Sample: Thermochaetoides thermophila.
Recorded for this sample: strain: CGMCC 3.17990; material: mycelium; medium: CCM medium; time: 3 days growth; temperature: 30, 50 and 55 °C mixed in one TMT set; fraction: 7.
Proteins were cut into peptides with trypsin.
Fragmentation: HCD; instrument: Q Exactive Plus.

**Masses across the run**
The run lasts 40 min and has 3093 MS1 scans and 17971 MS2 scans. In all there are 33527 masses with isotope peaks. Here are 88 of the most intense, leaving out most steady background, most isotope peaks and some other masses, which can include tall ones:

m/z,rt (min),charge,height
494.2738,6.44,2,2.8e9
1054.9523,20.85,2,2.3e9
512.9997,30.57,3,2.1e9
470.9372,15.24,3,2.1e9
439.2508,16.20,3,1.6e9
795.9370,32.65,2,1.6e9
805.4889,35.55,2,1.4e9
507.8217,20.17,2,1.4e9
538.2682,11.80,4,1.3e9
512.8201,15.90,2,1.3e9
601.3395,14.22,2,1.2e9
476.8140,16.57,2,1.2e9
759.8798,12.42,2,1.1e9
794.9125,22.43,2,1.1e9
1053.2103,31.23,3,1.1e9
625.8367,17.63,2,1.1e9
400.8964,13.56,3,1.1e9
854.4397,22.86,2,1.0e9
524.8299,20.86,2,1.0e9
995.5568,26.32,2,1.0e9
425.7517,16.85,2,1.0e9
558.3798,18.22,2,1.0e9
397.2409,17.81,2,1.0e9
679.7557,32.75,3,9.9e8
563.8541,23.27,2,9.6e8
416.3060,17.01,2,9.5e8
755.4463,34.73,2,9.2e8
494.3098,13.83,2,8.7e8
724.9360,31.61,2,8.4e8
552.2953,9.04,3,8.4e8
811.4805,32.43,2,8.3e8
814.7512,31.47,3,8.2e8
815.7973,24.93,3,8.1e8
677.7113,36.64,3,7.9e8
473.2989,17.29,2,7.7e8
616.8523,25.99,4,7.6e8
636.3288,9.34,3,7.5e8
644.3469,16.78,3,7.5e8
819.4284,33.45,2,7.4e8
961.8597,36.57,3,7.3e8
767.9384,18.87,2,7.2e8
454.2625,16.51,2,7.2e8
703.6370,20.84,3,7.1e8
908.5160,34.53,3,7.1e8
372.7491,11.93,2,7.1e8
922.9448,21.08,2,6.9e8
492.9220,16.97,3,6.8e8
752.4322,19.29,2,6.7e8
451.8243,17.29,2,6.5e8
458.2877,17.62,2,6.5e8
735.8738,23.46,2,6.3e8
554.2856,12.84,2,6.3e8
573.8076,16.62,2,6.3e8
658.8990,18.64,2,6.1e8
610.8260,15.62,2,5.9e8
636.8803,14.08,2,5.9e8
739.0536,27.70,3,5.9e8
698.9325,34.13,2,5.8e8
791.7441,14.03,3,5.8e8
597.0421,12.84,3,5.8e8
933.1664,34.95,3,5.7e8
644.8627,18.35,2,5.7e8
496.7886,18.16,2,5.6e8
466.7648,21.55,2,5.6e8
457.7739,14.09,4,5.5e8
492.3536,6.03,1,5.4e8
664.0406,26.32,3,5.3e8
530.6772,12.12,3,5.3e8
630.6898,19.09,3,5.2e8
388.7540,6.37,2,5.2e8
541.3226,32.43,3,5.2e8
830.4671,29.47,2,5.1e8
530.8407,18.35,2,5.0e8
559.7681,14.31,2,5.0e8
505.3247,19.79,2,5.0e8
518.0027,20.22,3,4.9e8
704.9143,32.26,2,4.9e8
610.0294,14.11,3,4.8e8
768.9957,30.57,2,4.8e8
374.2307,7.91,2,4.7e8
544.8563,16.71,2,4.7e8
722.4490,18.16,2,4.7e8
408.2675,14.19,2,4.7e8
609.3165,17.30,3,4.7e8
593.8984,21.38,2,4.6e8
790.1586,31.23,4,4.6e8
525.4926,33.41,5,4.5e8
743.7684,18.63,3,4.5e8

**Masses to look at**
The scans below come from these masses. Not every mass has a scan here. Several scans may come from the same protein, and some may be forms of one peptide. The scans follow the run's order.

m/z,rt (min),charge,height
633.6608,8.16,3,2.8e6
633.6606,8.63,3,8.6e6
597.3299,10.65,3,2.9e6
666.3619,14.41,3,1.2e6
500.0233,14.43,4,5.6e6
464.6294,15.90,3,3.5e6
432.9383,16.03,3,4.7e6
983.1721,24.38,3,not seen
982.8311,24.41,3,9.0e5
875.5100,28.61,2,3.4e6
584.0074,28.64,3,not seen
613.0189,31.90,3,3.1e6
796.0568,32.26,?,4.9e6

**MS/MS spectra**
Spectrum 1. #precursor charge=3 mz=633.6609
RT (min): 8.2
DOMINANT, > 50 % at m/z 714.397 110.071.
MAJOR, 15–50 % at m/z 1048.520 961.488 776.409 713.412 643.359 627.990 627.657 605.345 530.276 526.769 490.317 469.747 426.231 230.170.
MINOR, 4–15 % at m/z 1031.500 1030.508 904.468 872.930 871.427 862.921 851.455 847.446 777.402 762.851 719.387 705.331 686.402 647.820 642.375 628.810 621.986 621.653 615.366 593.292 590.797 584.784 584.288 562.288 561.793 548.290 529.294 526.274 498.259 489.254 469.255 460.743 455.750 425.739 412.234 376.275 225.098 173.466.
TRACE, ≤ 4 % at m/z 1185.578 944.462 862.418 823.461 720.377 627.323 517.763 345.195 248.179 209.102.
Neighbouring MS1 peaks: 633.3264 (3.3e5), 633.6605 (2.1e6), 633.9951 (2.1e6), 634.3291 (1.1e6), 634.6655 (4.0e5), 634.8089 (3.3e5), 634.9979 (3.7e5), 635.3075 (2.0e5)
Peptide: (tmt)-N(deam)GAGIAHSGGAGNDNK(tmt) (confidence 0.98)
From: General negative regulator of transcription subunit 1 (CTHT_0042750, G0SAL9, Chaetomium thermophilum)
Peaks accounted for:
b6+: 714.397
imm(H): 110.071
precursor-NH3+++: 627.990
y9+: 1048.520
y8+: 961.488
b5+: 643.359
precursor-H2O+++: 627.657
y2+: 490.317
y5+: 776.409
b7++: 426.231
b10++: 526.769
b8++: 469.747
b4+: 530.276
y3+: 605.345
cleaved tag: 230.170
y7+: 904.468
y10++: 593.292
b11++: 562.288
y6+: 847.446
a5+: 615.366
y4+: 719.387
y1+: 376.275
b9++: 498.259
b9-H2O++: 489.254
b14++: 705.331
b7+: 851.455
int. HS: 225.098
y9-NH3+: 1031.500
y10-NH3++: 584.784
b13++: 647.820
a6+: 686.402
b12++: 590.797
y10-H2O++: 584.288
y11++: 628.810
b8-H2O++: 460.743
y9-H2O+: 1030.508
b1+: 345.195
a7+: 823.461
y8-NH3+: 944.462
int. AH: 209.102
b10-H2O++: 517.763
y10+: 1185.578

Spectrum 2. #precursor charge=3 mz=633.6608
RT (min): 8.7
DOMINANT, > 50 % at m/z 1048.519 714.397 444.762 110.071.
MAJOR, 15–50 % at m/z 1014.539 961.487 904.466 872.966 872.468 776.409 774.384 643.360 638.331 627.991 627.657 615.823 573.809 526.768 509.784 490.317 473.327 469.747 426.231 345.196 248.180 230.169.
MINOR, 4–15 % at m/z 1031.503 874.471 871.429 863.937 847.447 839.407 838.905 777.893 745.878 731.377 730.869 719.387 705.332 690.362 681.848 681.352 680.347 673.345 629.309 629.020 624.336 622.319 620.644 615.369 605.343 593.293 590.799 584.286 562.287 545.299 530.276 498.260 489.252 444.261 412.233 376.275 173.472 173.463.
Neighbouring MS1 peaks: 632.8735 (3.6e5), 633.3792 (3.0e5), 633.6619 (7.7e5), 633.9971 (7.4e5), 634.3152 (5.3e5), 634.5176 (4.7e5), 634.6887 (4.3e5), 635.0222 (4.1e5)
The same precursor as scan 1. Recurring here: scan 1's y3+, y4+, y5+, y6+, y7+, y8+, y9+ and y10++.
Peptide: (tmt)-N(deam)GAGIAHSGGAGNDNK(tmt) (confidence 0.99)
From: General negative regulator of transcription subunit 1 (CTHT_0042750, G0SAL9, Chaetomium thermophilum)
Peaks accounted for:
b6+: 714.397
imm(H): 110.071
y9+: 1048.519
y8+: 961.487
precursor-NH3+++: 627.991
b1+: 345.196
y5+: 776.409
b5+: 643.360
precursor-H2O+++: 627.657
y2+: 490.317
cleaved tag: 230.169
b7++: 426.231
b8++: 469.747
b10++: 526.768
y7+: 904.466
b11++: 562.287
y1+: 376.275
b4+: 530.276
y10++: 593.293
y3+: 605.343
y15++: 777.893
a5+: 615.369
b9++: 498.260
y6+: 847.447
y4+: 719.387
b12++: 590.799
b9-H2O++: 489.252
y10-H2O++: 584.286
b14++: 705.332

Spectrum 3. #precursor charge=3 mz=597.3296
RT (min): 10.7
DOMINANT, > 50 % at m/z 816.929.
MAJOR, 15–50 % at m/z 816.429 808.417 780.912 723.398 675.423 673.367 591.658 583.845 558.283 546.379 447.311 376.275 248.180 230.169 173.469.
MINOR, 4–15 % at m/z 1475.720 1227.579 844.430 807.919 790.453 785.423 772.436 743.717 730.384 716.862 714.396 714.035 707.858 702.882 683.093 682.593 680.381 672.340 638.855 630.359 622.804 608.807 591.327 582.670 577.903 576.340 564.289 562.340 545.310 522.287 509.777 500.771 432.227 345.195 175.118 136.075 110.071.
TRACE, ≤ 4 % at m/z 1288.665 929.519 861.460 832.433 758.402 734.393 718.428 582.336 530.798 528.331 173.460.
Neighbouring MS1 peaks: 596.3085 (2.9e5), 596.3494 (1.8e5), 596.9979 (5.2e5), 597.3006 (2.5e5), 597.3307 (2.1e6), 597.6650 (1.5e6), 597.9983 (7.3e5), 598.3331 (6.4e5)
Peptide: (tmt)-DSIQGNRDEVAK(tmt) (confidence 0.99)
From: DUF676 domain-containing protein (CTHT_0033670, G0S5U7, Chaetomium thermophilum)
Peaks accounted for:
cleaved tag: 230.169
y11++: 723.398
y2+: 447.311
precursor-NH3+++: 591.658
y3+: 546.379
y1+: 376.275
b8++: 558.283
b4+: 673.367
y4+: 675.423
b1+: 345.195
b9++: 622.804
y5+: 790.453
b7++: 500.771
y11-H2O++: 714.396
b3+: 545.310
precursor-H2O+++: 591.327
b11++: 707.858
b2+: 432.227
y7-NH3++: 522.287
y5-H2O+: 772.436
b9-NH3+: 1227.579
b6+: 844.430
b10++: 672.340
b5+: 730.384
y7++: 530.798
y6-NH3+: 929.519

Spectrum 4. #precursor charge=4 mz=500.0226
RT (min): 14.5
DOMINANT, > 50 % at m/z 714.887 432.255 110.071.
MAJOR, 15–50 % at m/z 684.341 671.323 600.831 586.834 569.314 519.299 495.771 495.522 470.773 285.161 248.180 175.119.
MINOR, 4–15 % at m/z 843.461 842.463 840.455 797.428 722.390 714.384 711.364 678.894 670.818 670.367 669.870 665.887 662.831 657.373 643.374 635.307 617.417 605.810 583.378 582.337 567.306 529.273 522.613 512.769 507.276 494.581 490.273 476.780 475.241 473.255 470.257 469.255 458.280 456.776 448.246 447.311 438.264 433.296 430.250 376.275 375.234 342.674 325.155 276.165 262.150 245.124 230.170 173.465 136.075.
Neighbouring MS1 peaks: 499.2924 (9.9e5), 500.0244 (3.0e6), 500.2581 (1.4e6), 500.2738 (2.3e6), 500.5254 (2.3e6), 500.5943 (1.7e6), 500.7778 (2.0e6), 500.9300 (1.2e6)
Peptide: (tmt)-LTRPNEPYIDHGLSR (confidence 0.99)
From: General negative regulator of transcription subunit 1 (CTHT_0042750, G0SAL9, Chaetomium thermophilum)
Peaks accounted for:
b10++: 714.887
y4+: 432.255
imm(H): 110.071
b8++: 600.831
b6++: 470.773
y5+: 569.314
y5++: 285.161
precursor-H2O++++: 495.522
precursor-NH3++++: 495.771
y6+: 684.341
b7++: 519.299
y1+: 175.119
cleaved tag: 230.170
b9++: 657.373
b11+++: 522.613
y3+: 375.234
y7+: 797.428
y6++: 342.674
b3-NH3+: 583.378
y2-NH3+: 245.124
imm(Y): 136.075
y2+: 262.150
y9++: 529.273

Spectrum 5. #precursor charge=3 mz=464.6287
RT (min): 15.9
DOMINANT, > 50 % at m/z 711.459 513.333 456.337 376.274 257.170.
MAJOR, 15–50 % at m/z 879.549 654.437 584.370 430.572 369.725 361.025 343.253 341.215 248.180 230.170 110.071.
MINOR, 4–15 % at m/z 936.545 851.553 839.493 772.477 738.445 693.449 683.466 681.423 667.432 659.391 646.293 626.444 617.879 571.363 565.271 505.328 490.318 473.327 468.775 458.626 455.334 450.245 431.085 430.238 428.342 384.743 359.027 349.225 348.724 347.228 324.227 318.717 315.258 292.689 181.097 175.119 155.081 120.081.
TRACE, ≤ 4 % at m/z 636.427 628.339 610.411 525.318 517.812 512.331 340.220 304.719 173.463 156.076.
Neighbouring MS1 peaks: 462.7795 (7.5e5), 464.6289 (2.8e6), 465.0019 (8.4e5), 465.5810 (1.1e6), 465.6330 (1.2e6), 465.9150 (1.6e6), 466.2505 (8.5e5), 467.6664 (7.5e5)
Peptide: (tmt)-ILPTGPAHK(tmt) (confidence 0.99)
From: DUF676 domain-containing protein (CTHT_0033670, G0S5U7, Chaetomium thermophilum)
Peaks accounted for:
b2+: 456.337
y1+: 376.274
b5+: 711.459
y2+: 513.333
y2++: 257.170
cleaved tag: 230.170
imm(H): 110.071
b1+: 343.253
y3+: 584.370
b4+: 654.437
b7+: 879.549
y4++: 341.215
y5++: 369.725
y7++: 468.775
a7+: 851.553
y4+: 681.423
y5+: 738.445
a1+: 315.258
y3++: 292.689
b5-H2O+: 693.449
y6+: 839.493
a4+: 626.444
precursor-H2O+++: 458.626
int. GP: 155.081
a5+: 683.466
a2+: 428.342
y7+: 936.545
b4-H2O+: 636.427
y8++: 525.318

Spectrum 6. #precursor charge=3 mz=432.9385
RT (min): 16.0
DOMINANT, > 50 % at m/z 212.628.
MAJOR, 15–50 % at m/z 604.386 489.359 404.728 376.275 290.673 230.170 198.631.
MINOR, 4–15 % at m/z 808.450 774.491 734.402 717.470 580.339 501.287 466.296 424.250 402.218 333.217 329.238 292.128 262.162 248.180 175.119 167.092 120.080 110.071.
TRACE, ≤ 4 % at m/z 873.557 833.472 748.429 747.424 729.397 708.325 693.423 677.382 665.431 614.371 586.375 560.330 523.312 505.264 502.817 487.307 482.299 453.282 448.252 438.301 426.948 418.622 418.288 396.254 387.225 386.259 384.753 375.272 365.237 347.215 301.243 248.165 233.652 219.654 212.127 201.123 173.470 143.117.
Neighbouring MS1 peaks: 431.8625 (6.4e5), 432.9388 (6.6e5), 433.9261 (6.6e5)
Peptide: (tmt)-H(cam)VGLDIK(tmt) (confidence 0.90)
From: Isocitrate dehydrogenase [NAD] subunit 1, mitochondrial (CTHT_0055800, G0SC38, Chaetomium thermophilum)
Peaks accounted for:
b1++: 212.628
y1+: 376.275
b3++: 290.673
y2+: 489.359
y3+: 604.386
cleaved tag: 230.170
b5++: 404.728
b3+: 580.339
b5+: 808.450
y5+: 774.491
b2++: 262.162
imm(H): 110.071
b1+: 424.250
y4+: 717.470
b2+: 523.312
y6+: 873.557
a1+: 396.254
b4++: 347.215
y3-H2O+: 586.375
b4+: 693.423
a4+: 665.431

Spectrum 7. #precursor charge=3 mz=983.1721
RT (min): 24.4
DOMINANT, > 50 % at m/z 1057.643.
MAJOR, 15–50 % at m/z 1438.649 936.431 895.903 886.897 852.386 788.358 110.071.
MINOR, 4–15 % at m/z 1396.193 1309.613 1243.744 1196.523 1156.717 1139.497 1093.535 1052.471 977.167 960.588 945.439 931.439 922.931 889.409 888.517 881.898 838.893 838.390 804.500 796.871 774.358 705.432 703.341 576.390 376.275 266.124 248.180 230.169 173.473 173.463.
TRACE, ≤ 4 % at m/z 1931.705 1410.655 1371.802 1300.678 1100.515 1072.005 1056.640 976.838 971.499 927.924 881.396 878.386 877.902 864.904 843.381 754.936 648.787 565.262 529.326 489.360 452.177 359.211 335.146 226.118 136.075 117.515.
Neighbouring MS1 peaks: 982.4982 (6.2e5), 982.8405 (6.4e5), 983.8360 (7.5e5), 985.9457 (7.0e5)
Peptide: (tmt)-ENTEGEYSGLEHQSVPGVVESLK(tmt) as its M+1 isotope (confidence 0.99)
From: Isocitrate dehydrogenase [NAD] subunit 1, mitochondrial (CTHT_0055800, G0SC38, Chaetomium thermophilum)
Peaks accounted for:
y8+: 1057.643
b14-H2O++: 886.897
b14++: 895.903
b13++: 852.386
b15-H2O++: 936.431
b11+: 1438.649
imm(H): 110.071
b12++: 788.358
b6+: 889.409
b15++: 945.439
y10+: 1243.744
y1+: 376.275
y4+: 705.432
cleaved tag: 230.169
y5+: 804.500
y3+: 576.390
b10+: 1309.613
precursor-NH3+++: 977.167
b9+: 1196.523
y7+: 960.588
b4+: 703.341
y9+: 1156.717
b7+: 1052.471
b8+: 1139.497
int. HQ: 266.124
y11+: 1371.802
y2+: 489.360
y8++: 529.326
imm(Y): 136.075
y12++: 754.936
b1+: 359.211
b13-H2O++: 843.381
a11+: 1410.655
precursor-H2O+++: 976.838
b18++: 1072.005

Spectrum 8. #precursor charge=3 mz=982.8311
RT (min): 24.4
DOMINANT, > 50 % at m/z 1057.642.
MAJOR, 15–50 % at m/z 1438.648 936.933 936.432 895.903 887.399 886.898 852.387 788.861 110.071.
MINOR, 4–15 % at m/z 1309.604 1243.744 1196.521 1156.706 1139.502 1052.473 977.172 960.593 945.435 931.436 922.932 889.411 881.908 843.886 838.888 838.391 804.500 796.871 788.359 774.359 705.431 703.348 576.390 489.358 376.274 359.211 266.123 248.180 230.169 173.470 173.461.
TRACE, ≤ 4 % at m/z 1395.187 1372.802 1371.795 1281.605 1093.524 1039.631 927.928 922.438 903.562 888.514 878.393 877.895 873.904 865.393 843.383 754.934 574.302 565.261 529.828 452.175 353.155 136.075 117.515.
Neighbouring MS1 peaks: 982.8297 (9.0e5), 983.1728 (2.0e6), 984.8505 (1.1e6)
Peptide: (tmt)-ENTEGEYSGLEHQSVPGVVESLK(tmt) (confidence 0.90)
From: Isocitrate dehydrogenase [NAD] subunit 1, mitochondrial (CTHT_0055800, G0SC38, Chaetomium thermophilum)
Peaks accounted for:
y8+: 1057.642
b14-NH3++: 887.399
b13++: 852.387
b14++: 895.903
b14-H2O++: 886.898
b15-NH3++: 936.933
b11+: 1438.648
imm(H): 110.071
b15-H2O++: 936.432
b12++ iso1: 788.861
b12++: 788.359
y1+: 376.274
cleaved tag: 230.169
b15++: 945.435
y10+: 1243.744
y3+: 576.390
b6+: 889.411
y5+: 804.500
b10+: 1309.604
b9+: 1196.521
y4+: 705.431
y9+: 1156.706
y7+: 960.593
b4+: 703.348
b8+: 1139.502
precursor-NH3+++: 977.172
b7+: 1052.473
y2+: 489.358
b1+: 359.211
int. HQ: 266.123
b13-H2O++ iso1: 843.886
imm(Y): 136.075
y11+ iso1: 1372.802
y11+: 1371.795
y12++: 754.934
y6+: 903.562
int. HQS: 353.155
b13-H2O++: 843.383
y8-H2O+: 1039.631
a10+: 1281.605
b3+: 574.302

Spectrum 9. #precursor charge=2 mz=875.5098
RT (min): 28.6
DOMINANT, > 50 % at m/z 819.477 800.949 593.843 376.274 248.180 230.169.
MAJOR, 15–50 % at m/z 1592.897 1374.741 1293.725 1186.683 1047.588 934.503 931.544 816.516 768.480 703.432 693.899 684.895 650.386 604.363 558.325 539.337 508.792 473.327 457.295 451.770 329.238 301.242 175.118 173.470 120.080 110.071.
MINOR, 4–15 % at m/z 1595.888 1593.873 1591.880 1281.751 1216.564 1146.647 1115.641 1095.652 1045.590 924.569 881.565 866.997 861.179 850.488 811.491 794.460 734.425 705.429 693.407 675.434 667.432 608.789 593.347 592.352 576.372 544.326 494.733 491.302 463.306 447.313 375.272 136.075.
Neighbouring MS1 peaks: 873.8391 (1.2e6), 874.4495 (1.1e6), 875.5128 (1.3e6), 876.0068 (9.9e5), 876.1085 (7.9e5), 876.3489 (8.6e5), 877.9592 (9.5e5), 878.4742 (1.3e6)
Peptide: (tmt)-VQFVLN(deam)NLTDK(tmt) (confidence 0.99)
From: General negative regulator of transcription subunit 1 (CTHT_0042750, G0SAL9, Chaetomium thermophilum)
Peaks accounted for:
y1+: 376.274
cleaved tag: 230.169
y5+: 819.477
b6+: 931.544
b4+: 703.432
y6+: 934.503
b5+: 816.516
b3+: 604.363
b1+: 329.238
b2+: 457.295
y7+: 1047.588
imm(F): 120.080
b10+: 1374.741
y9+: 1293.725
a1+: 301.242
a4+: 675.434
y3+: 592.352
y2+: 491.302
precursor-NH3++: 866.997
y4+: 705.429
y8+: 1146.647
b7+: 1045.590
a3+: 576.372

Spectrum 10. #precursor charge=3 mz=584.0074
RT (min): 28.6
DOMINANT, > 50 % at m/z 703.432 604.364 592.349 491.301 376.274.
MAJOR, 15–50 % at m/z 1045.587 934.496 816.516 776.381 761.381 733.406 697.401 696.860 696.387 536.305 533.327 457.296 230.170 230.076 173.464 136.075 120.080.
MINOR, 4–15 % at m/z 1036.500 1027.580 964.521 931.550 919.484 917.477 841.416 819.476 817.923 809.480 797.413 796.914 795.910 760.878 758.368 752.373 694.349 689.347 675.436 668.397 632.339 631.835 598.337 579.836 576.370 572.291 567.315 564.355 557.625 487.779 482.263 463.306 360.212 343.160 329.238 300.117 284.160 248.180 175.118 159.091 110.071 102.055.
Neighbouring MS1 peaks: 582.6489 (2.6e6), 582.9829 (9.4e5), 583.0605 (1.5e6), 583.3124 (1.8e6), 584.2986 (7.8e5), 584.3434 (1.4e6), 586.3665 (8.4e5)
The same neutral mass as scan 9, in a different charge state and at about the same time. Shared peaks include that scan's b5+, b6+, b7+, y1+, y2+, y3+, y5+ and y6+.
Peptide: (tmt)-VQFVLN(deam)NLTDK(tmt) (confidence 0.95)
From: General negative regulator of transcription subunit 1 (CTHT_0042750, G0SAL9, Chaetomium thermophilum)
Peaks accounted for:
b4+: 703.432
y3+: 592.349
b3+: 604.364
y1+: 376.274
y2+: 491.301
b5+: 816.516
b2+: 457.296
cleaved tag: 230.170
b7+: 1045.587
y6+: 934.496
int. N(deam)N: 230.076
imm(F): 120.080
int. LN(deam)N: 343.160
a4+: 675.436
a3+: 576.370
b6+: 931.550
y6-NH3+: 917.477
b1+: 329.238
b7-H2O+: 1027.580
y5+: 819.476

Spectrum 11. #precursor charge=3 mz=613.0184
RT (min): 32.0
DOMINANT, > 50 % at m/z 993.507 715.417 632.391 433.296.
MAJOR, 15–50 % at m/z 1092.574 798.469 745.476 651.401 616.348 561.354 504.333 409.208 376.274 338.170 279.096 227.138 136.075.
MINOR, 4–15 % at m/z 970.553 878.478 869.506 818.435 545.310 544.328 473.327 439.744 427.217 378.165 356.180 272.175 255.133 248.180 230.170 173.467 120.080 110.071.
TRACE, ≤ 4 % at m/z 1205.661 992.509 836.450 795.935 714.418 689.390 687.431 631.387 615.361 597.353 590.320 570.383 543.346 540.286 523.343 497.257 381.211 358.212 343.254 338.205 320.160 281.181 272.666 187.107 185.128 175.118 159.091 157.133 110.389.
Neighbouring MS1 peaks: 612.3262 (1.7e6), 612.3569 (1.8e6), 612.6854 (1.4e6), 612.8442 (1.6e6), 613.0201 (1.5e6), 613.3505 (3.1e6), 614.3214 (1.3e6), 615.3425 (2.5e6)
Peptide: (tmt)-ISN(deam)AVYDVIAQGK(tmt) (confidence 0.98)
From: Isocitrate dehydrogenase [NAD] subunit 1, mitochondrial (CTHT_0055800, G0SC38, Chaetomium thermophilum)
Peaks accounted for:
b7+: 993.507
b5+: 715.417
y4+: 632.391
y2+: 433.296
y3+: 561.354
b4+: 616.348
y1+: 376.274
b8+: 1092.574
int. YD: 279.096
imm(Y): 136.075
y5+: 745.476
cleaved tag: 230.170
y3-NH3+: 544.328
b3+: 545.310
b6+: 878.478
int. VYD: 378.165
b1+: 343.254
y3-NH3++: 272.666
b9+: 1205.661
y3-H2O+: 543.346
y4-NH3+: 615.361
y3++: 281.181
int. IA: 185.128
int. IA-CO: 157.133

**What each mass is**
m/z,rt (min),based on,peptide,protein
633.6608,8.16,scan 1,(tmt)-N(deam)GAGIAHSGGAGNDNK(tmt),General negative regulator of transcription subunit 1 (G0SAL9)
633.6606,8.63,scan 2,(tmt)-N(deam)GAGIAHSGGAGNDNK(tmt),General negative regulator of transcription subunit 1 (G0SAL9)
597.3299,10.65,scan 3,(tmt)-DSIQGNRDEVAK(tmt),DUF676 domain-containing protein (G0S5U7)
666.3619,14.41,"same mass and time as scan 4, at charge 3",(tmt)-LTRPNEPYIDHGLSR,General negative regulator of transcription subunit 1 (G0SAL9)
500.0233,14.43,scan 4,(tmt)-LTRPNEPYIDHGLSR,General negative regulator of transcription subunit 1 (G0SAL9)
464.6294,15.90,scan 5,(tmt)-ILPTGPAHK(tmt),DUF676 domain-containing protein (G0S5U7)
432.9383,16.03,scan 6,(tmt)-H(cam)VGLDIK(tmt),"Isocitrate dehydrogenase [NAD] subunit 1, mitochondrial (G0SC38)"
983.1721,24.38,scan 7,(tmt)-ENTEGEYSGLEHQSVPGVVESLK(tmt) as its M+1 isotope,"Isocitrate dehydrogenase [NAD] subunit 1, mitochondrial (G0SC38)"
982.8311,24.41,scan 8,(tmt)-ENTEGEYSGLEHQSVPGVVESLK(tmt),"Isocitrate dehydrogenase [NAD] subunit 1, mitochondrial (G0SC38)"
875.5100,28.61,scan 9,(tmt)-VQFVLN(deam)NLTDK(tmt),General negative regulator of transcription subunit 1 (G0SAL9)
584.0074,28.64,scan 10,(tmt)-VQFVLN(deam)NLTDK(tmt),General negative regulator of transcription subunit 1 (G0SAL9)
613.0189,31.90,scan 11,(tmt)-ISN(deam)AVYDVIAQGK(tmt),"Isocitrate dehydrogenase [NAD] subunit 1, mitochondrial (G0SC38)"
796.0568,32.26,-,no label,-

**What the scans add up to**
- Scans 1, 2, 4, 9 and 10: 3 peptides of General negative regulator of transcription subunit 1 (CTHT_0042750, G0SAL9, Chaetomium thermophilum). These scans cover residues 873-888, 932-942 and 1338-1352 of its 2193 residues.
- Scans 3 and 5: 2 peptides of DUF676 domain-containing protein (CTHT_0033670, G0S5U7, Chaetomium thermophilum). These scans cover residues 559-567 and 1023-1034 of its 1154 residues.
- Scans 6, 7, 8 and 11: 3 peptides of Isocitrate dehydrogenase [NAD] subunit 1, mitochondrial (CTHT_0055800, G0SC38, Chaetomium thermophilum). These scans cover residues 174-196, 318-324 and 354-366 of its 393 residues.